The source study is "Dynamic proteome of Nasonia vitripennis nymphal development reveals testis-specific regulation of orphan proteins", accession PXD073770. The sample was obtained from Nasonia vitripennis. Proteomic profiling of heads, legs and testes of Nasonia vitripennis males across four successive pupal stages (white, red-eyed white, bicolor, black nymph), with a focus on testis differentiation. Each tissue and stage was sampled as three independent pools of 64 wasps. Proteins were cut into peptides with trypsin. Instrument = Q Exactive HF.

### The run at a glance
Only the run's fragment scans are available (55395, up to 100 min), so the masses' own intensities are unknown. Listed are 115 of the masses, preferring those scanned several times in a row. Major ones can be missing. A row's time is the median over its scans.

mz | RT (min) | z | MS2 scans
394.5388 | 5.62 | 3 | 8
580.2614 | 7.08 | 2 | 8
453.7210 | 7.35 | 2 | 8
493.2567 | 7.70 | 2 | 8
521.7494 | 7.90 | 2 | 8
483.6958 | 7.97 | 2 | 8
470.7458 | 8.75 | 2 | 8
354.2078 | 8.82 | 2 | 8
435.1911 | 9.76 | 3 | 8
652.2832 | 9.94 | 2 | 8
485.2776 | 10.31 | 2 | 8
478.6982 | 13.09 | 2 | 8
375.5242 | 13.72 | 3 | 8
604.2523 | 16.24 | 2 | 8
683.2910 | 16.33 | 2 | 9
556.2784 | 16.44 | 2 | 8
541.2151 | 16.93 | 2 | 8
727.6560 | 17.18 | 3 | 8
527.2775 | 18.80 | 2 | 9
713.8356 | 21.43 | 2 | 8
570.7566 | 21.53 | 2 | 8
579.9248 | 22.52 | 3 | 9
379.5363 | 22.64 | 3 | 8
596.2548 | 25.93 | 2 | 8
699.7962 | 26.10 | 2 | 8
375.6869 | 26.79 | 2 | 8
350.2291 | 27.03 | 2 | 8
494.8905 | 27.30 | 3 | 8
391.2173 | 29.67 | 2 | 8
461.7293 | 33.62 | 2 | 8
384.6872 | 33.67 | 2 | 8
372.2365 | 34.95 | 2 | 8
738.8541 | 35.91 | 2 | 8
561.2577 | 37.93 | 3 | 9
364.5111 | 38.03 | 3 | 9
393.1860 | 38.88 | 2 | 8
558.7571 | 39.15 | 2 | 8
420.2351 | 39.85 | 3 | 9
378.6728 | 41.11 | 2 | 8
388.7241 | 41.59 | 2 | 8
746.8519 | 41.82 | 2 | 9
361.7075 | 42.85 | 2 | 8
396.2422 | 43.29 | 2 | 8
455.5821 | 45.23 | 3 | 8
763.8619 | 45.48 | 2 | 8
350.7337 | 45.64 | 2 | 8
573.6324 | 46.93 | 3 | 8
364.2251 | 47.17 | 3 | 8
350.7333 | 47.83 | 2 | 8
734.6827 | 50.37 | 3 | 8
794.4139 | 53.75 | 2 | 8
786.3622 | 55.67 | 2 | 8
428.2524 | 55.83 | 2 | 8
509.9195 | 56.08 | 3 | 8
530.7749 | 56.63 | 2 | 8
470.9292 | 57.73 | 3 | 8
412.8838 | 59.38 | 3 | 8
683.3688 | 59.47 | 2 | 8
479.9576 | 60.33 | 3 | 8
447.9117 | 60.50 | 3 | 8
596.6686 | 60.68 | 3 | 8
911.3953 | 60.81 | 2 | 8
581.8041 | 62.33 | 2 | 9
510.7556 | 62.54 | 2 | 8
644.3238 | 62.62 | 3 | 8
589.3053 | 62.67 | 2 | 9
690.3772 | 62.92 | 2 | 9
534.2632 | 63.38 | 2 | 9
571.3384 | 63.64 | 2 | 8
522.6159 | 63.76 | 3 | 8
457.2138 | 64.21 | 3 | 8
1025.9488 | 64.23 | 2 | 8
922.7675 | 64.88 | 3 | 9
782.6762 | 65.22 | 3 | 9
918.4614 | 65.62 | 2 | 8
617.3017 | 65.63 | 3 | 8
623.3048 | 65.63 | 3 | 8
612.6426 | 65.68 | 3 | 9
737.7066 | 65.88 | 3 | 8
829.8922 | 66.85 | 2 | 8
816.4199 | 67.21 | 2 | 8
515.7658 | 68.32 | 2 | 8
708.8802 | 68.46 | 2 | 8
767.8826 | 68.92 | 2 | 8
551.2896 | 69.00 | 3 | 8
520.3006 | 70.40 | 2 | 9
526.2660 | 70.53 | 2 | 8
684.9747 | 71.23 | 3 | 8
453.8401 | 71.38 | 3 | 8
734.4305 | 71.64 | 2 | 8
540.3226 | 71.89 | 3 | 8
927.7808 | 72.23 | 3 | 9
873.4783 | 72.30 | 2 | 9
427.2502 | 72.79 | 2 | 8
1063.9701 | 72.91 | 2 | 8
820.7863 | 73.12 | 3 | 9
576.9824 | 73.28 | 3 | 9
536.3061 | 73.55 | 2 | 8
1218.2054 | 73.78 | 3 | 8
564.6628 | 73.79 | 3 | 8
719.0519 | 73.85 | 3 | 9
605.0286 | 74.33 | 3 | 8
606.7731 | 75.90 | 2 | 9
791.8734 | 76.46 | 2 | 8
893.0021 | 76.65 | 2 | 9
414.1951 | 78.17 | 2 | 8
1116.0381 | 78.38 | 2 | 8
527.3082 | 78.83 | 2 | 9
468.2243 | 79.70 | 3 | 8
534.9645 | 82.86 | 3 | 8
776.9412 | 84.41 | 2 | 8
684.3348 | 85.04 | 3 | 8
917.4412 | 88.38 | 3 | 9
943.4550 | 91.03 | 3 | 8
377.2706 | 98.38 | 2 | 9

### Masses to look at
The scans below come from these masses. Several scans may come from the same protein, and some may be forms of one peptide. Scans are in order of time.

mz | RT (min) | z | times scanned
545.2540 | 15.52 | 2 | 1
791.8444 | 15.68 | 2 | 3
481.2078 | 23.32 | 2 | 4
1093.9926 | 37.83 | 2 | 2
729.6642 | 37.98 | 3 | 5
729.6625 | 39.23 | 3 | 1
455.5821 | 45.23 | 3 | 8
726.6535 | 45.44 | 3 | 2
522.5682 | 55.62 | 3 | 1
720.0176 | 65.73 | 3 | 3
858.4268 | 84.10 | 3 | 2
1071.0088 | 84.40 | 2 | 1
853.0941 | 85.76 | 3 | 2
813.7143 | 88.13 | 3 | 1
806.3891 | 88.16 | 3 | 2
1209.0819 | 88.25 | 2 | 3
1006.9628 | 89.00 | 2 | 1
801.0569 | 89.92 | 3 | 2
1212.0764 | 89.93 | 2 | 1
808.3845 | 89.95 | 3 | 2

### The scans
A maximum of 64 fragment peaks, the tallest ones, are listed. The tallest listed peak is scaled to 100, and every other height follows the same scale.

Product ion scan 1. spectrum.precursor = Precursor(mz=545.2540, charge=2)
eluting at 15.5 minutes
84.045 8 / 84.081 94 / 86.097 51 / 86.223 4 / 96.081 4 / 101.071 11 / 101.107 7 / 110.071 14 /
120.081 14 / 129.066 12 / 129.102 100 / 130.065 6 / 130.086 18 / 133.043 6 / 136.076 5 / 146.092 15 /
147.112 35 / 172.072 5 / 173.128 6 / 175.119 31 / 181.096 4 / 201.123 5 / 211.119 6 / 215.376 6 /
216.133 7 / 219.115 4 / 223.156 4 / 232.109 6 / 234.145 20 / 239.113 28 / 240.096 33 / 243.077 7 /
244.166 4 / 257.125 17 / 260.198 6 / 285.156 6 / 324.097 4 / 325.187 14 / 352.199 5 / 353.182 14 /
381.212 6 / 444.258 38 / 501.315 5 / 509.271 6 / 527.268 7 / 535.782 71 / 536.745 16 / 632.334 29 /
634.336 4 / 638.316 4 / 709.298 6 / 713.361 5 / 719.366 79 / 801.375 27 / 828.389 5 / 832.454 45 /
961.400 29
Peak identities: [(129.102, "y1-18"), (84.081, "immonium K-17"), (147.112, "y1"), (961.400, "y7"), (801.375, "y6"), (234.145, "y2"), (130.086, "y1-17"), (536.745, "precursor-17(2+)"), (120.081, "immonium F"), (101.071, "immonium Q"), (84.045, "immonium E-18"), (101.107, "a1"), (216.133, "y2-18"), (509.271, "y4"), (133.043, "immonium C(cam)"), (709.298, "b5"), (381.212, "y3"), (136.076, "immonium Y"), (638.316, "y5")]
What it could be:
* KC(+57.02)YEQFSK - secure
Probable co-eluting peptide: QQISSTPATR (2+, m/z 544.79): y1 175.119, b2 257.125, y4 444.258, y6 632.334, y7 719.366, y8 832.454

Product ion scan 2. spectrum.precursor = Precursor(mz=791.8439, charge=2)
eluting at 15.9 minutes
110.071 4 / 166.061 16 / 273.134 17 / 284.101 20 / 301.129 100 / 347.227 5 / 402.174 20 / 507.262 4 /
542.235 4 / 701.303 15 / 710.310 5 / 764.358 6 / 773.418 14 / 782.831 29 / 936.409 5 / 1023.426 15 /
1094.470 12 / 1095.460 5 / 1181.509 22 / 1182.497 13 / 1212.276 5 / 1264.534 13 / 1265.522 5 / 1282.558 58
Peak identities: [(301.129, "b2"), (1282.558, "y12"), (782.831, "precursor-18(2+)"), (1181.509, "y11"), (402.174, "b3"), (273.134, "a2"), (701.303, "y13-18(2+)"), (1023.426, "y9"), (1264.534, "y12-18"), (1094.470, "y10"), (764.358, "y6"), (710.310, "y13(2+)"), (347.227, "y3"), (936.409, "y8"), (1265.522, "y12-17"), (110.071, "immonium H"), (507.262, "y4"), (542.235, "b5-18")]
What it could be:
* YHTSASGDEQC(+57.02)SLK - secure

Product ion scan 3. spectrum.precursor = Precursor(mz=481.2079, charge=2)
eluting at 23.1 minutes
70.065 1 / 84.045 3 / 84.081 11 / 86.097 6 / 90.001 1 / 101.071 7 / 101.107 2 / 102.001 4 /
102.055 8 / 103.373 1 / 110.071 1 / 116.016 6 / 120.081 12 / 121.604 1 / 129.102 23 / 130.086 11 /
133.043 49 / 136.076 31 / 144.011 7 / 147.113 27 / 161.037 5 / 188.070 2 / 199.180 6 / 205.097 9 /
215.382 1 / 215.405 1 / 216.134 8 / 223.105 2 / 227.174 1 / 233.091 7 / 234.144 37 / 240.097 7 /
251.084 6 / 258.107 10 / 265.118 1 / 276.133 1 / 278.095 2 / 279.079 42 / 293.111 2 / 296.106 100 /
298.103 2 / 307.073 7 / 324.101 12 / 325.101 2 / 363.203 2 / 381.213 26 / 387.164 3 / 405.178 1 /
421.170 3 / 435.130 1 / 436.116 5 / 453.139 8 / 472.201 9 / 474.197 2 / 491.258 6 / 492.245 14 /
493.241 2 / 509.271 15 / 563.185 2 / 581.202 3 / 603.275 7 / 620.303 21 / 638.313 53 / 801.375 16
Relative to scan 1, the neutral mass is about 128.09 Da lighter. Recurring here: scan 1's y1, y2, y3, y4, y5 and y6. Moved by the same mass: scan 1's b5 to 581.202 (b4 here).
Peak identities: [(296.106, "a2"), (638.313, "y5"), (133.043, "a1"), (234.144, "y2"), (136.076, "immonium Y"), (147.113, "y1"), (381.213, "y3"), (129.102, "y1-18"), (620.303, "y5-18"), (801.375, "y6"), (509.271, "y4"), (492.245, "y4-17"), (120.081, "immonium F"), (324.101, "b2"), (84.081, "immonium K-17"), (130.086, "y1-17"), (258.107, "int. EQ"), (472.201, "precursor-18(2+)"), (453.139, "b3"), (216.134, "y2-18"), (102.055, "immonium E"), (240.097, "int. EQ-18"), (101.071, "immonium Q"), (491.258, "y4-18"), (581.202, "b4"), (387.164, "int. EQF-18"), (84.045, "immonium E-18"), (421.170, "int. YEQ"), (363.203, "y3-18"), (563.185, "b4-18"), (293.111, "int. YE"), (101.107, "immonium K"), (276.133, "int. QF"), (405.178, "int. EQF"), (265.118, "int. YE-28"), (435.130, "b3-18")]
What it could be:
* C(+57.02)YEQFSK - secure

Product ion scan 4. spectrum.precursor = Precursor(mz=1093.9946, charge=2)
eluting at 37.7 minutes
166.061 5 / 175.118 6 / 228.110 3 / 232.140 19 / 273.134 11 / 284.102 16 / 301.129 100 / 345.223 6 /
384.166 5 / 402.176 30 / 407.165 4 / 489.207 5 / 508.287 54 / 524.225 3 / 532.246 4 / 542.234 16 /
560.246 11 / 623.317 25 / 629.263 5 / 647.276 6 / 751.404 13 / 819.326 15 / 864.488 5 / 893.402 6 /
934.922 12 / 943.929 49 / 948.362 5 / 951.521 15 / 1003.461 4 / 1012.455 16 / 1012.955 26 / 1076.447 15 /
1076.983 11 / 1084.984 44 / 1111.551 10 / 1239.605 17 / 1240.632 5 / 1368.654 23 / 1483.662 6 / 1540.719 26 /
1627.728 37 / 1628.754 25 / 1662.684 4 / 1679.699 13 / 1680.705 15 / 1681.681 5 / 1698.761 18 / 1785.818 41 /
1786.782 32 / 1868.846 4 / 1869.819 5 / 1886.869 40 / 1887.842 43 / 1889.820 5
Compared with scan 2, the neutral mass is about 604.30 Da heavier. The peaks in common include that scan's b2 and b3. Shifted by that mass: that scan's y3 to 951.521 (y8 here), y4 to 1111.551 (y9 here), y6 to 1368.654 (y11 here), y8 to 1540.719 (y13 here), y9 to 1627.728 (y14 here).
Peak identities: [(301.129, "b2"), (508.287, "y4"), (943.929, "y17(2+)"), (1084.984, "precursor-18(2+)"), (1785.818, "y16"), (1886.869, "y17"), (1627.728, "y14"), (402.176, "b3"), (1012.955, "y18(2+) iso1"), (1540.719, "y13"), (623.317, "y5"), (1368.654, "y11"), (232.140, "y2"), (1698.761, "y15"), (1239.605, "y10"), (1012.455, "y18(2+)"), (542.234, "b5-18"), (819.326, "b8"), (1680.705, "b15 iso1"), (951.521, "y8"), (1679.699, "b15"), (751.404, "y6"), (934.922, "y17-18(2+)"), (560.246, "b5"), (273.134, "a2"), (1111.551, "y9"), (647.276, "b6"), (345.223, "y3"), (175.118, "y1"), (1483.662, "y12"), (893.402, "y16(2+)"), (864.488, "y7"), (629.263, "b6-18"), (489.207, "b4"), (384.166, "b3-18"), (1869.819, "y17-17"), (948.362, "b9"), (1868.846, "y17-18"), (1662.684, "b15-17"), (1003.461, "y18-18(2+)"), (532.246, "a5")]
What it could be:
* YHTSASGDEQC(+57.02)SLKDYIGR - secure

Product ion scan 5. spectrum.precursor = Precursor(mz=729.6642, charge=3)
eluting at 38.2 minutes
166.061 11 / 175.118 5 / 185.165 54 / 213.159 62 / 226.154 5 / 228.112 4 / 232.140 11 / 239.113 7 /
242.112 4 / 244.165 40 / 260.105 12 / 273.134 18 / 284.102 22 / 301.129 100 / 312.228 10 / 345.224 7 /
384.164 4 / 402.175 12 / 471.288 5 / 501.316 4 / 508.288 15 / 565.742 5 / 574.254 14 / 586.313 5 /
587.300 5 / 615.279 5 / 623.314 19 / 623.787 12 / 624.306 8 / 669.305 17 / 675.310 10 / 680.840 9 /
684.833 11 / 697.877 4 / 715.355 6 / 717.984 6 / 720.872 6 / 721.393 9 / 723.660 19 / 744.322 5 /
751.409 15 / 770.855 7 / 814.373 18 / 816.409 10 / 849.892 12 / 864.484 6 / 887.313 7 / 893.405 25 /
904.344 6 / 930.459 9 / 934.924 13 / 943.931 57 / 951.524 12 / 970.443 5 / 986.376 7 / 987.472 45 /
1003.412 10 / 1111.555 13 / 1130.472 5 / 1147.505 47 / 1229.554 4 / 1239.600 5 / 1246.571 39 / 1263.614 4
The same neutral mass as scan 4, in a different charge state. Recurring here: that scan's y4, y5, y6, y7, y8, y9, y16(2+) and y17(2+).
Peak identities: [(301.129, "b2"), (943.931, "y17(2+)"), (893.405, "y16(2+)"), (723.660, "precursor-18(3+)"), (623.314, "y5"), (273.134, "a2"), (814.373, "y14(2+)"), (508.288, "y4"), (751.409, "y6"), (1111.555, "y9"), (934.924, "y17-18(2+)"), (402.175, "b3"), (849.892, "y15(2+)"), (951.524, "y8"), (232.140, "y2"), (684.833, "y11(2+)"), (675.310, "y18(3+)"), (770.855, "y13(2+)"), (239.113, "int. HT"), (345.224, "y3"), (864.484, "y7"), (175.118, "y1"), (384.164, "b3-18")]
What it could be:
* YHTSASGDEQC(+57.02)SLKDYIGR - secure

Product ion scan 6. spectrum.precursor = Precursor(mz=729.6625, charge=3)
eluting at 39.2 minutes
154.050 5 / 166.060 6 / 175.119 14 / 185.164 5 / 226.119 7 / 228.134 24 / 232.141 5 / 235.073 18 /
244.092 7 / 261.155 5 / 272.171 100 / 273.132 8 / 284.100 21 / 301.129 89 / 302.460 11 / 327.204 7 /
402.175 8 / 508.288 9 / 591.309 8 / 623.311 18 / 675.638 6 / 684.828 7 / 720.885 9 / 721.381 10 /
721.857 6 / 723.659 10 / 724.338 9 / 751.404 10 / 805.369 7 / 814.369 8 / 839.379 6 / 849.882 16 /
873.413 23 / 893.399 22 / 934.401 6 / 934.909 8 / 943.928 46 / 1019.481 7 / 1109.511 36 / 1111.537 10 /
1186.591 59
The same precursor as scan 5. The peaks in common include scan 5's y5, y6, y9, y11(2+), y14(2+), y15(2+), y16(2+) and y17(2+).
Peak identities: [(301.129, "b2"), (943.928, "y17(2+)"), (893.399, "y16(2+)"), (623.311, "y5"), (849.882, "y15(2+)"), (175.119, "y1"), (723.659, "precursor-18(3+)"), (1111.537, "y9"), (751.404, "y6"), (508.288, "y4"), (402.175, "b3"), (273.132, "a2"), (934.909, "y17-18(2+)"), (814.369, "y14(2+)"), (684.828, "y11(2+)"), (805.369, "y14-18(2+)"), (232.141, "y2")]
What it could be:
* YHTSASGDEQC(+57.02)SLKDYIGR - secure

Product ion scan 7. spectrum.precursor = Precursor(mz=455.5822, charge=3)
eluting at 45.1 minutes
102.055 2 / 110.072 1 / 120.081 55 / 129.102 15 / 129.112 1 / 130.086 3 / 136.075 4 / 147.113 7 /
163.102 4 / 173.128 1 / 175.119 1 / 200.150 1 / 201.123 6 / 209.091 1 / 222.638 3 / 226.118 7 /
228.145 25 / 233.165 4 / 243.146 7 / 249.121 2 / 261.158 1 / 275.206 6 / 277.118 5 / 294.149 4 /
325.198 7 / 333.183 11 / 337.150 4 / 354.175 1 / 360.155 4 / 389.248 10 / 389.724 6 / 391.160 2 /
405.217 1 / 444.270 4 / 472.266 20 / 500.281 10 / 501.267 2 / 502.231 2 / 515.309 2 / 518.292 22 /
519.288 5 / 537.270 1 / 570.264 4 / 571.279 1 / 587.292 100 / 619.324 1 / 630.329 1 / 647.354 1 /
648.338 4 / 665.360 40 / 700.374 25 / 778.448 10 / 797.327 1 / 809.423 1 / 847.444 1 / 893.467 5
Peak identities: [(587.292, "b5"), (120.081, "immonium F"), (665.360, "y5"), (228.145, "b2"), (700.374, "b6"), (518.292, "y4"), (472.266, "b4"), (129.102, "y1-18"), (333.183, "y5(2+)"), (389.248, "y3"), (500.281, "y4-18"), (778.448, "y6"), (325.198, "b3"), (243.146, "int. NK"), (147.113, "y1"), (275.206, "y2"), (389.724, "y6(2+)"), (893.467, "y7"), (277.118, "int. FE"), (444.270, "a4"), (233.165, "int. LF-28"), (570.264, "b5-17"), (163.102, "b3(2+)"), (294.149, "b5(2+)"), (360.155, "int. PFD"), (648.338, "y5-17"), (130.086, "y1-17"), (501.267, "y4-17"), (249.121, "int. FE-28"), (391.160, "int. FEN"), (102.055, "immonium E"), (261.158, "int. LF"), (129.112, "a1"), (200.150, "a2"), (847.444, "b7"), (647.354, "y5-18")]
What it could be:
* RAPFDLFENKK - secure

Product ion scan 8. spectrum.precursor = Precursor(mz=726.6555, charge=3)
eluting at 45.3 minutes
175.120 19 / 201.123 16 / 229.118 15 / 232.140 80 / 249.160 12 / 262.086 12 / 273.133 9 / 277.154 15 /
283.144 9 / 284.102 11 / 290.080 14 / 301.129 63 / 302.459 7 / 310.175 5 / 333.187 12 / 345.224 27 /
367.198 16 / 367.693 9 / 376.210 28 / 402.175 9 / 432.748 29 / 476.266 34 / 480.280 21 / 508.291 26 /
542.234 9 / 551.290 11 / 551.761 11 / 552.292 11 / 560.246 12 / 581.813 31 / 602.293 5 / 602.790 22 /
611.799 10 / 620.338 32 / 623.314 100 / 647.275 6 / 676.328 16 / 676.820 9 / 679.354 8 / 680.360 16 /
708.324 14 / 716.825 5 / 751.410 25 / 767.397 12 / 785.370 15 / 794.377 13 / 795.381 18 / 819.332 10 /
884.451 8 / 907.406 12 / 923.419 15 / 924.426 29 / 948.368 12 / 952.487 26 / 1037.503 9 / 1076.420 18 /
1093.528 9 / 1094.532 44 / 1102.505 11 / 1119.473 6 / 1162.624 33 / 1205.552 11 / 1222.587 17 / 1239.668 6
Relative to scan 6, the neutral mass is about 9.02 Da lighter. Recurring here: scan 6's b2, b3, y1, y2, y4, y5 and y6. Moved by the same mass: scan 6's y9 to 1102.505.
Peak identities: [(623.314, "y5"), (232.140, "y2"), (301.129, "b2"), (476.266, "y8(2+)"), (432.748, "y7(2+)"), (376.210, "y6(2+)"), (345.224, "y3"), (508.291, "y4"), (751.410, "y6"), (175.120, "y1"), (1076.420, "b10"), (201.123, "int. SL"), (367.198, "y6-18(2+)"), (277.154, "int. YI"), (560.246, "b5"), (249.160, "int. YI-28"), (948.368, "b9"), (551.761, "y9(2+)"), (1102.505, "y9"), (819.332, "b8"), (367.693, "y6-17(2+)"), (542.234, "b5-18"), (402.175, "b3"), (273.133, "a2"), (647.275, "b6")]
What it could be:
* YHTSASGDEQC(+47.98)SLKDYIGR - probable

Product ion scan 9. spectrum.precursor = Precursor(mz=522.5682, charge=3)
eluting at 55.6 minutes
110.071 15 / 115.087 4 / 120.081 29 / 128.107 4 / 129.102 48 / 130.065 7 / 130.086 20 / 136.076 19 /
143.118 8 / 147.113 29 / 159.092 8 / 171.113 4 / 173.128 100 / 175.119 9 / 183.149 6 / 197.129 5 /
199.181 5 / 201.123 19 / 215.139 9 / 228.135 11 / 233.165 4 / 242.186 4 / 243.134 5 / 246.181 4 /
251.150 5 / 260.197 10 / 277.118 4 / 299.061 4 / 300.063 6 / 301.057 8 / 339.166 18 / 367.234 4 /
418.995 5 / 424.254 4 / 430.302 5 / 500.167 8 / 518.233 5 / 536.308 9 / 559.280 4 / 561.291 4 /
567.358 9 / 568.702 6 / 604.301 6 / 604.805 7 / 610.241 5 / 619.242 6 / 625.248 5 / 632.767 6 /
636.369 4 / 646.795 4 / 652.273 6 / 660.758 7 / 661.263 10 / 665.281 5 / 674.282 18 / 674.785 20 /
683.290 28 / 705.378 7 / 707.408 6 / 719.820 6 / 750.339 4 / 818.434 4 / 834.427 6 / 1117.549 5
Peak identities: [(173.128, "a2"), (129.102, "y1-18"), (147.113, "y1"), (683.290, "y11(2+)"), (130.086, "y1-17"), (674.785, "y11-18(2+) iso1"), (201.123, "b2"), (674.282, "y11-18(2+)"), (110.071, "immonium H"), (661.263, "b11(2+) iso1"), (215.139, "int. LT"), (567.358, "y5"), (143.118, "int. AV-28"), (159.092, "immonium W"), (660.758, "b11(2+)"), (568.702, "b9(2+)"), (632.767, "y10(2+)"), (197.129, "int. LT-18"), (625.248, "b10(2+)"), (430.302, "y4"), (518.233, "y8(2+)"), (251.150, "int. HL"), (246.181, "y2"), (171.113, "int. AV")]
What it could be:
* SLTNDWEDHLAVK + a calcium ion in place of two protons (+37.947 Da) (site open) - probable

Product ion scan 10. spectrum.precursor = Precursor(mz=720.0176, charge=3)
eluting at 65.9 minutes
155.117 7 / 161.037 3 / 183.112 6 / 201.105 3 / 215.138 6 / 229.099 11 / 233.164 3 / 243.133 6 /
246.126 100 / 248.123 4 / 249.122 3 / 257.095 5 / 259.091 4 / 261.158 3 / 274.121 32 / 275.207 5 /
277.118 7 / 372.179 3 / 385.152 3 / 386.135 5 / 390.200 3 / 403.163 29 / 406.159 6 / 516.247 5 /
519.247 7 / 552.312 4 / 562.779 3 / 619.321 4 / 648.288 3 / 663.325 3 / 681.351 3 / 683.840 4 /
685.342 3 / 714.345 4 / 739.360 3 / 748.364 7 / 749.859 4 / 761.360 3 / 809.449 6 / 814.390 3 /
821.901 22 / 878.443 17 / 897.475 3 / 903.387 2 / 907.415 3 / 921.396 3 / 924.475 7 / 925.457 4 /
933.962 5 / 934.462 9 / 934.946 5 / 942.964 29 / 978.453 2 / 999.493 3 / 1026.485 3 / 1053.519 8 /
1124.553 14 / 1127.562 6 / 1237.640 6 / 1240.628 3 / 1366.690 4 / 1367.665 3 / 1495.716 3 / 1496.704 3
Peak identities: [(246.126, "a2"), (274.121, "b2"), (403.163, "b3"), (942.964, "y15(2+)"), (821.901, "y13(2+)"), (878.443, "y14(2+)"), (1124.553, "y9"), (934.462, "y15-17(2+)"), (1053.519, "y8"), (748.364, "y12(2+)"), (277.118, "int. FE"), (519.247, "int. ELFE"), (924.475, "y7"), (1237.640, "y10"), (809.449, "y6"), (243.133, "int. LE"), (215.138, "int. LE-28"), (406.159, "int. FEE"), (933.962, "y15-18(2+)"), (275.207, "y2"), (516.247, "b4"), (619.321, "y10(2+)"), (1366.690, "y11"), (683.840, "y11(2+)"), (552.312, "y4"), (714.345, "precursor-17(3+)"), (259.091, "int. EE"), (681.351, "y5"), (999.493, "y16(2+)"), (385.152, "b3-18"), (233.164, "int. LF-28"), (921.396, "b7"), (663.325, "b5"), (1495.716, "y12"), (249.122, "int. FE-28"), (390.200, "int. ELF"), (562.779, "y9(2+)"), (261.158, "int. LF"), (903.387, "b7-18")]
What it could be:
* C(+57.02)LELFEELAEDKENYKK - secure

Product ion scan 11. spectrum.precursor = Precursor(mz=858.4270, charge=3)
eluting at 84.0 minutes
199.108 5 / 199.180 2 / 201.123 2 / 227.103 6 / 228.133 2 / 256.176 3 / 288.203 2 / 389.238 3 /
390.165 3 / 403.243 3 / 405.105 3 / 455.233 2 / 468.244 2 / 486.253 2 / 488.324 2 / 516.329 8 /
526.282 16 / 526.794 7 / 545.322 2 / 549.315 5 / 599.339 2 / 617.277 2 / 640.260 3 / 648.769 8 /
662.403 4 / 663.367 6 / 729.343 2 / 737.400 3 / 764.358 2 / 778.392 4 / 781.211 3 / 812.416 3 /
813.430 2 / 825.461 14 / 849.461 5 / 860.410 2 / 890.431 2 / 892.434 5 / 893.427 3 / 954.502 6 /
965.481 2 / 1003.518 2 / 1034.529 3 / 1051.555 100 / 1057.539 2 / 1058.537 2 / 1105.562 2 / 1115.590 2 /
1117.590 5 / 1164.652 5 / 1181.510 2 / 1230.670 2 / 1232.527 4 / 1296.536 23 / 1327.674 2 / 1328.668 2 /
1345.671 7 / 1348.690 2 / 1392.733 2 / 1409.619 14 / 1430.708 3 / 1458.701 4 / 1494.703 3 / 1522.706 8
Peak identities: [(1051.555, "y8"), (1296.536, "b10"), (526.282, "y8(2+)"), (1409.619, "b11"), (825.461, "y6"), (648.769, "b10(2+)"), (1522.706, "b12"), (516.329, "b4"), (663.367, "b5"), (954.502, "y7"), (227.103, "int. PE"), (549.315, "y4"), (892.434, "b7"), (1164.652, "y9"), (199.108, "int. PE-28"), (778.392, "b6"), (1458.701, "b12-64"), (662.403, "y5"), (403.243, "b3"), (1494.703, "a12"), (405.105, "int. C(+57.02)ED"), (256.176, "b2"), (640.260, "b10-17(2+)"), (1034.529, "y8-17"), (390.165, "int. PEY"), (1181.510, "b9"), (1392.733, "y11"), (764.358, "int. PEYLNF"), (228.133, "int. LN"), (288.203, "y2")]
What it could be:
* RVFIM(+15.99)DNC(+57.02)EDLIPEYLNFIR - secure
Probable co-eluting peptide: ELKDIC(+57.02)ADILGVLEK (2+, m/z 858.47): y3 389.238, b4 486.253, b5 599.339, y10 1117.590, y11 1230.670

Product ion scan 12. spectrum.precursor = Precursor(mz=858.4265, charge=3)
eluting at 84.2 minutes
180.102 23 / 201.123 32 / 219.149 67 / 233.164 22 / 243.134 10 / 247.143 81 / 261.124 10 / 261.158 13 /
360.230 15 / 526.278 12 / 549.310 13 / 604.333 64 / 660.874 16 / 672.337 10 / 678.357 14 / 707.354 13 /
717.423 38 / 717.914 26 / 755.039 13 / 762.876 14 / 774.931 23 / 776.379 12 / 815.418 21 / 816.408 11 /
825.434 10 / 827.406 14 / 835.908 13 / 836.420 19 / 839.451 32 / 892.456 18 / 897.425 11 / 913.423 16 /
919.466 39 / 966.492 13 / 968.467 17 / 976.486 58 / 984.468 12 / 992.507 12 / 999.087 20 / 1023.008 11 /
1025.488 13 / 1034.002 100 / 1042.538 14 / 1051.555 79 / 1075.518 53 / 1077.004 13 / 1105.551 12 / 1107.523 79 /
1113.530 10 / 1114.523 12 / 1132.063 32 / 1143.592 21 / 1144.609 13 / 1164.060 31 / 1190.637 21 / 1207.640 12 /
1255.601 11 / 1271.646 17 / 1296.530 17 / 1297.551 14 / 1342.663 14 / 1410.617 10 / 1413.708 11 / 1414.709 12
The same neutral mass and time as scan 11, whose b10, y4, y8 and y8(2+) are here too. So it is probably the same peptide, though this scan can't settle it alone.
Peak identities: none
What it could be: none found

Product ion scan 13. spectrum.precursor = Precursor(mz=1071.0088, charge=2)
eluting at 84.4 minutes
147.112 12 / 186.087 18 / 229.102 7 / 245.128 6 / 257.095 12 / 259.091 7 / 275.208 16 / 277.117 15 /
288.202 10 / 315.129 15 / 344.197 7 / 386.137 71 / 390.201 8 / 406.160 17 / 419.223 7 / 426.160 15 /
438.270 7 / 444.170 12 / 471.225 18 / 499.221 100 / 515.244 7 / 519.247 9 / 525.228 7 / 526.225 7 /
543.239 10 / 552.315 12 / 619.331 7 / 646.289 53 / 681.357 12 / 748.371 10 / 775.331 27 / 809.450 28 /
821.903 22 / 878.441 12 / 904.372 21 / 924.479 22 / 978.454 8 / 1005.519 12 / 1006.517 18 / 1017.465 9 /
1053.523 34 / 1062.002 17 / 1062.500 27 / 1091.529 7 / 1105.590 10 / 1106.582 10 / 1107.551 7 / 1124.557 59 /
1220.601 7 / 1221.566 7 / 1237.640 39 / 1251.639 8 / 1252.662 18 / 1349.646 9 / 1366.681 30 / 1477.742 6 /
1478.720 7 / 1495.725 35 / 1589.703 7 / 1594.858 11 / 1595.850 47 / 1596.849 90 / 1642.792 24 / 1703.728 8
Against scan 10, the neutral mass is about 17.03 Da lighter. The peaks in common include that scan's y8, y9, y10, y11, y12, y12(2+), y13(2+) and y14(2+). Shifted by that mass: scan 10's b2 to 257.095, b3 to 386.137, b4 to 499.221, b5 to 646.289, b7 to 904.372.
Peak identities: [(499.221, "b4"), (386.137, "b3"), (1124.557, "y9"), (646.289, "b5"), (1237.640, "y10"), (1495.725, "y12"), (1053.523, "y8"), (1366.681, "y11"), (809.450, "y6"), (1062.500, "precursor-17(2+)"), (775.331, "b6"), (1642.792, "y13"), (821.903, "y13(2+)"), (924.479, "y7"), (904.372, "b7"), (471.225, "a4"), (406.160, "int. FEE"), (1062.002, "precursor-18(2+)"), (275.208, "y2"), (277.117, "int. FE"), (552.315, "y4"), (257.095, "b2"), (878.441, "y14(2+)"), (147.112, "y1"), (681.357, "y5"), (748.371, "y12(2+)"), (519.247, "int. ELFE"), (1017.465, "b8"), (1349.646, "y11-17"), (390.201, "int. ELF"), (438.270, "y3"), (1589.703, "b13"), (259.091, "int. EE"), (229.102, "a2")]
What it could be:
* C(+39.99)LELFEELAEDKENYKK - favoured

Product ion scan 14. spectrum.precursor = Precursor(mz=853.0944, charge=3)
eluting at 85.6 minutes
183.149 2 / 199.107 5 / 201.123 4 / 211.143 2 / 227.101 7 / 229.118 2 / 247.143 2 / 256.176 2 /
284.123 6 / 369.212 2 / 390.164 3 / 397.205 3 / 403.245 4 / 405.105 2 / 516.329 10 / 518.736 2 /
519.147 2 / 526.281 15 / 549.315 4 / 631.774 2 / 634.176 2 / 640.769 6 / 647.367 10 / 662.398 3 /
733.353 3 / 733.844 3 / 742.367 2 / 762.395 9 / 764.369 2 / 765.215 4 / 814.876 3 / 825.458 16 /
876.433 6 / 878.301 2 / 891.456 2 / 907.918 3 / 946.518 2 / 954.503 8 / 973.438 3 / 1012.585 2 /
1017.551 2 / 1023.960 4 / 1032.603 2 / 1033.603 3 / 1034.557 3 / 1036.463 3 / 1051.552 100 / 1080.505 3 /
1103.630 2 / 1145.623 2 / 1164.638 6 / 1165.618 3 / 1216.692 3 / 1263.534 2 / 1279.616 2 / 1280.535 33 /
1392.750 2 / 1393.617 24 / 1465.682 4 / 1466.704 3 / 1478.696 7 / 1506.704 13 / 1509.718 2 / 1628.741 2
Relative to scan 11, the neutral mass is about 16.00 Da lighter. The peaks in common include that scan's y4, y5, y6, y7, y8, y8(2+), y9 and y11. Shifted by that mass, divided by the ion's charge: that scan's b5 to 647.367, b6 to 762.395, b7 to 876.433, b10 to 1280.535, b10(2+) to 640.769.
Peak identities: [(1051.552, "y8"), (1280.535, "b10"), (1393.617, "b11"), (825.458, "y6"), (526.281, "y8(2+)"), (1506.704, "b12"), (647.367, "b5"), (516.329, "b4"), (762.395, "b6"), (954.503, "y7"), (227.101, "int. PE"), (640.769, "b10(2+)"), (876.433, "b7"), (1164.638, "y9"), (199.107, "int. PE-28"), (403.245, "b3"), (549.315, "y4"), (201.123, "int. DL-28"), (1036.463, "b8"), (662.398, "y5"), (390.164, "int. PEY"), (405.105, "int. C(+57.02)ED"), (211.143, "int. IP"), (518.736, "b8(2+)"), (229.118, "int. DL"), (519.147, "int. DNC(+57.02)E"), (183.149, "int. IP-28"), (256.176, "b2"), (1392.750, "y11"), (247.143, "int. VF"), (631.774, "b10-18(2+)")]
What it could be:
* RVFIMDNC(+57.02)EDLIPEYLNFIR - secure

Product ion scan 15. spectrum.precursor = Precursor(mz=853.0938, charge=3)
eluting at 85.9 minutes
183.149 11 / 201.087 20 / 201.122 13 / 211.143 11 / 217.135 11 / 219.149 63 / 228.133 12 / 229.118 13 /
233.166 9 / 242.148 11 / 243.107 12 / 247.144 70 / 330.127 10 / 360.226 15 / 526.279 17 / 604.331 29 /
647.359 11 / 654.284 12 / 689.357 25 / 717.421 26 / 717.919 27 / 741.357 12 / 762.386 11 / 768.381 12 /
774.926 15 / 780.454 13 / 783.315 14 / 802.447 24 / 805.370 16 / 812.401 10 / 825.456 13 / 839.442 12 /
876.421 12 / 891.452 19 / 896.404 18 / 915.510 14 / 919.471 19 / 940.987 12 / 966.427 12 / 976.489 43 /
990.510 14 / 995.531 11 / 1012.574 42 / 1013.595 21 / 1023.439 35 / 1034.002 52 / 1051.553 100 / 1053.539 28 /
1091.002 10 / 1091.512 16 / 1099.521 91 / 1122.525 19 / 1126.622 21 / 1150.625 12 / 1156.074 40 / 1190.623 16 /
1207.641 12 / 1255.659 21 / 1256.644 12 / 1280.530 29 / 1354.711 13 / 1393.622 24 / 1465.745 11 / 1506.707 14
Same neutral mass and time as scan 14, whose b6, b7, b10, b11, b12, y6, y8 and y8(2+) are here too. So it is probably the same peptide, though this scan can't settle it alone.
Peak identities: none
What it could be: unidentified
Seems to contain ions of: AEEYAQLAQSIVENPLLNGETIR (3+, m/z 853.44): b2 201.087, b3 330.127, y6 689.357, y7 802.447, b7 805.370, y9 1012.574, y10 1126.622, y11 1255.659

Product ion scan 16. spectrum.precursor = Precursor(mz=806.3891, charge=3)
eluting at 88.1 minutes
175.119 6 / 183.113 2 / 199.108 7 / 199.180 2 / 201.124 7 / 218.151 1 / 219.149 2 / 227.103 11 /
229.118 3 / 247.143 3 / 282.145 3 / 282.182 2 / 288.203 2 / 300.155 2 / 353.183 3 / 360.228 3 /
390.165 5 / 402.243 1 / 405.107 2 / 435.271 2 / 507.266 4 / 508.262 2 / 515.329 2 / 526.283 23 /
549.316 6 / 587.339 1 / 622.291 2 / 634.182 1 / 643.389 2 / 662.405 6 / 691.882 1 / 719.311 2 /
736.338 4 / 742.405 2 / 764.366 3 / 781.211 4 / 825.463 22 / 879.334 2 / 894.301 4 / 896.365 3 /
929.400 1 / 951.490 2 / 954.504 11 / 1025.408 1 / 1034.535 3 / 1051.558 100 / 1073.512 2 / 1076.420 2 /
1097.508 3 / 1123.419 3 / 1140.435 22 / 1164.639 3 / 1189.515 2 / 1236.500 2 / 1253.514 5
Against scan 11, this peptide measures about 156.11 Da lighter. Shared peaks include that scan's y2, y4, y5, y6, y7, y8, y8(2+) and y9. Moved by the same mass: that scan's b5 to 507.266 (b4 here), b6 to 622.291 (b5 here), b7 to 736.338 (b6 here), b9 to 1025.408 (b8 here), b10 to 1140.435 (b9 here).
Peak identities: [(1051.558, "y8"), (526.283, "y8(2+)"), (1140.435, "b9"), (825.463, "y6"), (954.504, "y7"), (227.103, "int. PE"), (199.108, "int. PE-28"), (201.124, "int. DL-28"), (175.119, "y1"), (549.316, "y4"), (662.405, "y5"), (1253.514, "b10"), (390.165, "int. PEY"), (507.266, "b4"), (736.338, "b6"), (247.143, "b2"), (229.118, "int. DL"), (896.365, "b7"), (1034.535, "y8-17"), (360.228, "b3"), (1123.419, "b9-17"), (1164.639, "y9"), (764.366, "int. PEYLNF"), (622.291, "b5"), (719.311, "b6-17"), (288.203, "y2"), (219.149, "a2"), (405.107, "int. C(+57.02)ED"), (435.271, "y3"), (879.334, "b7-17"), (1236.500, "b10-17"), (1189.515, "b10-64"), (1025.408, "b8")]
What it could be:
* VFIM(+15.99)DNC(+57.02)EDLIPEYLNFIR - secure

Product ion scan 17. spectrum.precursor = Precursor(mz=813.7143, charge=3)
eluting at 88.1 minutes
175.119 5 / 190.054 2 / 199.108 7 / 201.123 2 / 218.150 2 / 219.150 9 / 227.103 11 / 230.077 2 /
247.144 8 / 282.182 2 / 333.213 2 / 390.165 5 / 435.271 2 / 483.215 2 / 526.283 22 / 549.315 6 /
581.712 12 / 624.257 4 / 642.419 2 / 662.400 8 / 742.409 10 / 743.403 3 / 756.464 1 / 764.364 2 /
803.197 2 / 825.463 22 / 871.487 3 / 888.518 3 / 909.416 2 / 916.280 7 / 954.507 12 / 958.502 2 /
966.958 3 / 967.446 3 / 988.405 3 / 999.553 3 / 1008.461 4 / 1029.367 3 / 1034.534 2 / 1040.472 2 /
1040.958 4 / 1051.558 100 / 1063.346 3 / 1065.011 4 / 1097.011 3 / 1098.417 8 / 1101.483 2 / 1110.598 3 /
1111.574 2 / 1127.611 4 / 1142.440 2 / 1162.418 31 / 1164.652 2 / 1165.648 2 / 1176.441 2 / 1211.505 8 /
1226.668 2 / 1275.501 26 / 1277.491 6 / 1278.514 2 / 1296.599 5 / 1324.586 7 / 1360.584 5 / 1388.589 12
Against scan 16, the neutral mass is about 21.98 Da heavier. Shared peaks include that scan's y3, y4, y5, y6, y7, y8, y8(2+) and y9. Moved by the same mass: scan 16's b9 to 1162.418, b10 to 1275.501.
Peak identities: [(1051.558, "y8"), (1162.418, "b9"), (1275.501, "b10"), (526.283, "y8(2+)"), (825.463, "y6"), (954.507, "y7"), (1388.589, "b11"), (227.103, "int. PE"), (219.150, "a2"), (247.144, "b2"), (662.400, "y5"), (1211.505, "b10-64"), (1098.417, "b9-64"), (199.108, "int. PE-28"), (1324.586, "b11-64"), (549.315, "y4"), (1360.584, "a11"), (390.165, "int. PEY"), (175.119, "y1"), (1065.011, "y17-64(2+)"), (1097.011, "y17(2+)"), (1034.534, "y8-17"), (1165.648, "y9 iso1"), (1164.652, "y9"), (435.271, "y3"), (764.364, "int. PEYLNF"), (230.077, "int. DN")]
What it could be:
* VFIM(+15.99)DNC(+57.02)EDLIPEYLNFIR with a sodium ion in place of a proton (+21.982 Da); the site is not settled - probable

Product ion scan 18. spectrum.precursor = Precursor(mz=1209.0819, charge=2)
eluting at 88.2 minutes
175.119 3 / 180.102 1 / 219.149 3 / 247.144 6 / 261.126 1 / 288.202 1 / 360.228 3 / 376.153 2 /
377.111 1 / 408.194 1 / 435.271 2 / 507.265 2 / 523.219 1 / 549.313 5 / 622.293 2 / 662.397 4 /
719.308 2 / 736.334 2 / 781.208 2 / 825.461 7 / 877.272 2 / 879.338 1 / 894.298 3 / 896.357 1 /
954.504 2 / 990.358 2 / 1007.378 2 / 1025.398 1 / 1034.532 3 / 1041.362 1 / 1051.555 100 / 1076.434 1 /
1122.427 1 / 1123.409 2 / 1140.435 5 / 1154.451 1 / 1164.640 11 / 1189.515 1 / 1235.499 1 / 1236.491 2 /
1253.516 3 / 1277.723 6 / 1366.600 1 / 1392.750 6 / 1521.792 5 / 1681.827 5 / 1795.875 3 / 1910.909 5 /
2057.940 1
The same neutral mass as scan 16, at another charge and at about the same time. Recurring here: that scan's y2, y3, y4, y5, y6, y7, y8 and y9.
Peak identities: [(1051.555, "y8"), (1164.640, "y9"), (825.461, "y6"), (1392.750, "y11"), (247.144, "b2"), (1277.723, "y10"), (1521.792, "y12"), (1140.435, "b9"), (549.313, "y4"), (1681.827, "y13"), (662.397, "y5"), (175.119, "y1"), (360.228, "b3"), (1253.516, "b10"), (1795.875, "y14"), (1034.532, "y8-17"), (219.149, "a2"), (507.265, "b4"), (435.271, "y3"), (376.153, "int. IM(+15.99)D"), (1123.409, "b9-17"), (622.293, "b5"), (719.308, "b6-17"), (736.334, "b6"), (1236.491, "b10-17"), (954.504, "y7"), (261.126, "int. IM(+15.99)"), (408.194, "int. FIM(+15.99)"), (288.202, "y2"), (1189.515, "b10-64"), (896.357, "b7"), (1366.600, "b11"), (377.111, "int. M(+15.99)DN"), (1076.434, "b9-64"), (879.338, "b7-17"), (2057.940, "y16"), (1025.398, "b8"), (1235.499, "b10-18"), (523.219, "int. FIM(+15.99)D"), (1122.427, "b9-18")]
What it could be:
* VFIM(+15.99)DNC(+57.02)EDLIPEYLNFIR - secure

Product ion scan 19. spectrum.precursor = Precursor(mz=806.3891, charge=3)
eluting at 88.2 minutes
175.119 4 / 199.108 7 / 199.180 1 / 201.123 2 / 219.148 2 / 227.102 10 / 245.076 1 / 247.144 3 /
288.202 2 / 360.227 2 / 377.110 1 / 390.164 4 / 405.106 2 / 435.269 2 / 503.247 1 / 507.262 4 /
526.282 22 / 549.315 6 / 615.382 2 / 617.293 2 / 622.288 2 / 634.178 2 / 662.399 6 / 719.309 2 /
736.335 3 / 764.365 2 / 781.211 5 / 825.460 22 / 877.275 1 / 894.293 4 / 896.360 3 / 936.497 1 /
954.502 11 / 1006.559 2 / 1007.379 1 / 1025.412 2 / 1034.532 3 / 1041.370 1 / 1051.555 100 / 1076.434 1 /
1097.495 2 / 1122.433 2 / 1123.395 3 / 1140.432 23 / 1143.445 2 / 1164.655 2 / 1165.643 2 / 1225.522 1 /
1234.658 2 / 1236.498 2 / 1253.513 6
The same precursor as scan 16 and at about the same time. Recurring here: that scan's y2, y3, y4, y5, y6, y7, y8 and y8(2+).
Peak identities: [(1051.555, "y8"), (1140.432, "b9"), (526.282, "y8(2+)"), (825.460, "y6"), (954.502, "y7"), (227.102, "int. PE"), (199.108, "int. PE-28"), (662.399, "y5"), (1253.513, "b10"), (549.315, "y4"), (175.119, "y1"), (507.262, "b4"), (390.164, "int. PEY"), (736.335, "b6"), (247.144, "b2"), (1034.532, "y8-17"), (896.360, "b7"), (1123.395, "b9-17"), (622.288, "b5"), (719.309, "b6-17"), (1025.412, "b8"), (405.106, "int. C(+57.02)ED"), (219.148, "a2"), (1236.498, "b10-17"), (360.227, "b3"), (435.269, "y3"), (764.365, "int. PEYLNF"), (617.293, "int. PEYLN"), (1122.433, "b9-18"), (288.202, "y2"), (1225.522, "a10"), (1076.434, "b9-64"), (245.076, "int. ED"), (503.247, "int. IPEY"), (936.497, "y7-18"), (377.110, "int. M(+15.99)DN")]
What it could be:
* VFIM(+15.99)DNC(+57.02)EDLIPEYLNFIR - secure

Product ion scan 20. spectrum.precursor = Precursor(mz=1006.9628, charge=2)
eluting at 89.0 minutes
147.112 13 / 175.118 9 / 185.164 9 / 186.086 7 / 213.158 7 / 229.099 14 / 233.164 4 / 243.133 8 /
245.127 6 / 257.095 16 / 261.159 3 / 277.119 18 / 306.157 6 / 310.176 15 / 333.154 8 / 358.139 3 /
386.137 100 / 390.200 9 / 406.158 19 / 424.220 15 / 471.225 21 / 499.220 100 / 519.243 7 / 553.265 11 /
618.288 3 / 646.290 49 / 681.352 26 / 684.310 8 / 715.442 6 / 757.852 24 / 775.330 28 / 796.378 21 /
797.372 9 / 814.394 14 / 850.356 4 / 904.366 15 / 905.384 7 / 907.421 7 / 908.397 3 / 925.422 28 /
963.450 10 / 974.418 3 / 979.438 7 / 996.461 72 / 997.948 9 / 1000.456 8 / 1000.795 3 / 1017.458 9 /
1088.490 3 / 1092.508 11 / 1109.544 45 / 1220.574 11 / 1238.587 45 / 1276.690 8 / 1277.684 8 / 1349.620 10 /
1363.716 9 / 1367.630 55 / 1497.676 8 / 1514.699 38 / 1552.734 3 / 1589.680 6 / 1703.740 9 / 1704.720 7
Peak identities: [(386.137, "b3"), (499.220, "b4"), (996.461, "y8"), (1367.630, "y11"), (646.290, "b5"), (1109.544, "y9"), (1238.587, "y10"), (1514.699, "y12"), (775.330, "b6"), (925.422, "y7"), (681.352, "y5"), (757.852, "y12(2+)"), (796.378, "y6"), (471.225, "a4"), (406.158, "int. FEE"), (277.119, "int. FE"), (257.095, "b2"), (904.366, "b7"), (310.176, "y2"), (424.220, "y3"), (229.099, "a2"), (814.394, "y13(2+)"), (147.112, "y1"), (553.265, "y4"), (1220.574, "y10-18"), (1092.508, "y9-17"), (1349.620, "y11-18"), (997.948, "precursor-18(2+)"), (390.200, "int. ELF"), (1703.740, "b14"), (1017.458, "b8"), (243.133, "int. LE"), (1497.676, "y12-17"), (907.421, "y7-18"), (979.438, "y8-17"), (519.243, "int. ELFE"), (233.164, "int. LF-28"), (1088.490, "b9"), (261.159, "int. LF"), (908.397, "y7-17"), (358.139, "a3")]
What it could be:
* C(+39.99)LELFEELAEDKENYK - favoured

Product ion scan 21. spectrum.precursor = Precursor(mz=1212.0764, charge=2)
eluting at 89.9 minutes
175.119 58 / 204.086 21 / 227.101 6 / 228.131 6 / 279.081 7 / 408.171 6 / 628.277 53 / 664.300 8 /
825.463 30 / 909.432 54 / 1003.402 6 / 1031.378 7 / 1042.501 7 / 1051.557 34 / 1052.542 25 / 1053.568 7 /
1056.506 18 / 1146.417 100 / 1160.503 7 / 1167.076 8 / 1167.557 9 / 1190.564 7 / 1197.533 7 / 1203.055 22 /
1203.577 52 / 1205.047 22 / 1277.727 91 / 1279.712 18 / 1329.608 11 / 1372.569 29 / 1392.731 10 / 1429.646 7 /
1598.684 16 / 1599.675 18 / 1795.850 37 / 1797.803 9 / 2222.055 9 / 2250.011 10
Peak identities: [(1146.417, "b9"), (1277.727, "y10"), (175.119, "y1"), (628.277, "b5"), (1203.577, "precursor-17(2+)"), (1795.850, "y14"), (1051.557, "y8"), (825.463, "y6"), (1372.569, "b11"), (1203.055, "precursor-18(2+)"), (1599.675, "b13 iso1"), (1598.684, "b13"), (1392.731, "y11"), (1031.378, "b8"), (1003.402, "a8"), (227.101, "int. PE")]
What it could be:
* VFIMDNC(+57.02)EDLIPEYLNFIR with a sodium ion in place of a proton (+21.982 Da); the site is not settled - uncertain

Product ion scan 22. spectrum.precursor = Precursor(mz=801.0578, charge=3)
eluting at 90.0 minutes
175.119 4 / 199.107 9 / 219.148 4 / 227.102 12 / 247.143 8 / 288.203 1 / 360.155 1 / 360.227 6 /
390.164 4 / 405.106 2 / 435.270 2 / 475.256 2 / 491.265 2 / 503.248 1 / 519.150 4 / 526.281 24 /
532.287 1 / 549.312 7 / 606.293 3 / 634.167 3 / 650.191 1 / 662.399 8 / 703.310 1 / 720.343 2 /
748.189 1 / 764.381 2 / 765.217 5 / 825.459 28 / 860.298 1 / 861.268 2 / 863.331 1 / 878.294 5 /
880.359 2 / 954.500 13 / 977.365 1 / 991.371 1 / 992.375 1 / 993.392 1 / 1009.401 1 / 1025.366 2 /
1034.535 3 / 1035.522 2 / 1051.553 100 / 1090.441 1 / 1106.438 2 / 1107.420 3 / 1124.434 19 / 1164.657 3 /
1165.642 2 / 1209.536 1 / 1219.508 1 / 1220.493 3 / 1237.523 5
Relative to scan 16, the neutral mass is about 15.99 Da lighter. The peaks in common include scan 16's y2, y3, y4, y5, y6, y7, y8 and y8(2+). Moved by the same mass: that scan's b4 to 491.265, b5 to 606.293, b6 to 720.343, b7 to 880.359, b8 to 1009.401.
Peak identities: [(1051.553, "y8"), (825.459, "y6"), (526.281, "y8(2+)"), (1124.434, "b9"), (954.500, "y7"), (227.102, "int. PE"), (199.107, "int. PE-28"), (247.143, "b2"), (662.399, "y5"), (549.312, "y4"), (360.227, "b3"), (1237.523, "b10"), (175.119, "y1"), (219.148, "a2"), (519.150, "int. DNC(+57.02)E"), (390.164, "int. PEY"), (1034.535, "y8-17"), (606.293, "b5"), (1220.493, "b10-17"), (405.106, "int. C(+57.02)ED"), (880.359, "b7"), (720.343, "b6"), (435.270, "y3"), (491.265, "b4"), (703.310, "b6-17"), (1009.401, "b8"), (288.203, "y2"), (503.248, "int. IPEY"), (1219.508, "b10-18"), (992.375, "b8-17"), (532.287, "y4-17"), (360.155, "int. IMD")]
What it could be:
* VFIMDNC(+57.02)EDLIPEYLNFIR - secure

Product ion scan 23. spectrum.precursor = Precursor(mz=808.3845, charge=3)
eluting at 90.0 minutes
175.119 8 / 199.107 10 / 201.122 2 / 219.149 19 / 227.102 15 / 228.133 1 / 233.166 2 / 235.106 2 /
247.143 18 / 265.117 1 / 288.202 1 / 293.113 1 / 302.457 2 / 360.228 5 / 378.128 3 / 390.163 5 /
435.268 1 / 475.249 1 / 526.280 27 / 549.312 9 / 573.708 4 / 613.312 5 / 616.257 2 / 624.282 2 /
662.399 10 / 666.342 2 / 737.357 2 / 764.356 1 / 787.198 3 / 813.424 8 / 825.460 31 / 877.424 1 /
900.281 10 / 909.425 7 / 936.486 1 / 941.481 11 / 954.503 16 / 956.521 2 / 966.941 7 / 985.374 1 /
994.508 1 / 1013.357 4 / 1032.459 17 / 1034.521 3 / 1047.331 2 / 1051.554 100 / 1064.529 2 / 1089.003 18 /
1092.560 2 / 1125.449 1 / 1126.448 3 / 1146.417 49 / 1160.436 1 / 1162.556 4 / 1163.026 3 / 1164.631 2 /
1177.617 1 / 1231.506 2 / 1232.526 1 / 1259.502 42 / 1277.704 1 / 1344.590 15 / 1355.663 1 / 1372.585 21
Relative to scan 17, the neutral mass is about 15.99 Da lighter. Recurring here: scan 17's y3, y4, y5, y6, y7, y8, y8(2+) and y9. Shifted by that mass, divided by the ion's charge: scan 17's b9 to 1146.417, b10 to 1259.502, b11 to 1372.585, y17(2+) to 1089.003.
Peak identities: [(1051.554, "y8"), (1146.417, "b9"), (1259.502, "b10"), (825.460, "y6"), (526.280, "y8(2+)"), (1372.585, "b11"), (219.149, "a2"), (1089.003, "y17(2+)"), (247.143, "b2"), (1032.459, "y16(2+)"), (954.503, "y7"), (1344.590, "a11"), (227.102, "int. PE"), (662.399, "y5"), (199.107, "int. PE-28"), (549.312, "y4"), (175.119, "y1"), (966.941, "y15(2+)"), (909.425, "y14(2+)"), (390.163, "int. PEY"), (360.228, "b3"), (1034.521, "y8-17"), (1164.631, "y9"), (1231.506, "a10"), (288.202, "y2"), (293.113, "int. EY"), (435.268, "y3"), (936.486, "y7-18"), (265.117, "int. EY-28"), (764.356, "int. PEYLNF"), (228.133, "int. LN")]
What it could be:
* VFIMDNC(+57.02)EDLIPEYLNFIR with a sodium ion in place of a proton (+21.982 Da) (unlocalised) - probable

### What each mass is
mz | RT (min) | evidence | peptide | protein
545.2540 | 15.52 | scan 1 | KC(+57.02)YEQFSK | Heat shock protein 83 (A0A7M7J988)
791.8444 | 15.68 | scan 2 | YHTSASGDEQC(+57.02)SLK | Heat shock protein 83 (A0A7M7J988)
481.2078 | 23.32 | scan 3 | C(+57.02)YEQFSK | Heat shock protein 83 (A0A7M7J988)
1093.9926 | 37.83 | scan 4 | YHTSASGDEQC(+57.02)SLKDYIGR | Heat shock protein 83 (A0A7M7J988)
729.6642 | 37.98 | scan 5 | YHTSASGDEQC(+57.02)SLKDYIGR | Heat shock protein 83 (A0A7M7J988)
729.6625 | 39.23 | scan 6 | YHTSASGDEQC(+57.02)SLKDYIGR | Heat shock protein 83 (A0A7M7J988)
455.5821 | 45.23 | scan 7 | RAPFDLFENKK | Heat shock protein 83 (A0A7M7J988)
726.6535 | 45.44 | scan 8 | YHTSASGDEQC(+47.98)SLKDYIGR | Heat shock protein 83 (A0A7M7J988)
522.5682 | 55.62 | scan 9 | SLTNDWEDHLAVK with a calcium ion in place of two protons (+37.947 Da); the site is not settled | Heat shock protein 83 (A0A7M7J988)
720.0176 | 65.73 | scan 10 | C(+57.02)LELFEELAEDKENYKK | Heat shock protein 83 (A0A7M7J988)
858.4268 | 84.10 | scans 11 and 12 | RVFIM(+15.99)DNC(+57.02)EDLIPEYLNFIR | Heat shock protein 83 (A0A7M7J988)
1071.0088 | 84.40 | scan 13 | C(+39.99)LELFEELAEDKENYKK (uncertain) | Heat shock protein 83 (A0A7M7J988), if the peptide is right
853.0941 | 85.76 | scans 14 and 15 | RVFIMDNC(+57.02)EDLIPEYLNFIR | Heat shock protein 83 (A0A7M7J988)
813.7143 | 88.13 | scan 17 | VFIM(+15.99)DNC(+57.02)EDLIPEYLNFIR and a sodium ion in place of a proton (+21.982 Da), position not fixed by the fragments | Heat shock protein 83 (A0A7M7J988)
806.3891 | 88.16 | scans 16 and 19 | VFIM(+15.99)DNC(+57.02)EDLIPEYLNFIR | Heat shock protein 83 (A0A7M7J988)
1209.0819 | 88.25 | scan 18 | VFIM(+15.99)DNC(+57.02)EDLIPEYLNFIR | Heat shock protein 83 (A0A7M7J988)
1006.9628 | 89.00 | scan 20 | C(+39.99)LELFEELAEDKENYK (uncertain) | Heat shock protein 83 (A0A7M7J988), if the peptide is right
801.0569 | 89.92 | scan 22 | VFIMDNC(+57.02)EDLIPEYLNFIR | Heat shock protein 83 (A0A7M7J988)
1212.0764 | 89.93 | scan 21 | VFIMDNC(+57.02)EDLIPEYLNFIR, carrying a sodium ion in place of a proton (+21.982 Da) at an undetermined site (only a guess) | Heat shock protein 83 (A0A7M7J988), if the peptide is right
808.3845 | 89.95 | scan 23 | VFIMDNC(+57.02)EDLIPEYLNFIR + a sodium ion in place of a proton (+21.982 Da) (site open) | Heat shock protein 83 (A0A7M7J988)

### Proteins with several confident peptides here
- Scans 1, 2, 3, 4, 5, 6, 7, 8, 9, 10, 11, 14, 16, 17, 18, 19, 22 and 23: 9 peptides of Heat shock protein 83 (A0A7M7J988). These scans cover residues 305-317, 336-346, 357-376, 410-433 and 455-473 of its 721 residues. Scans 13, 20 and 21 may belong here too.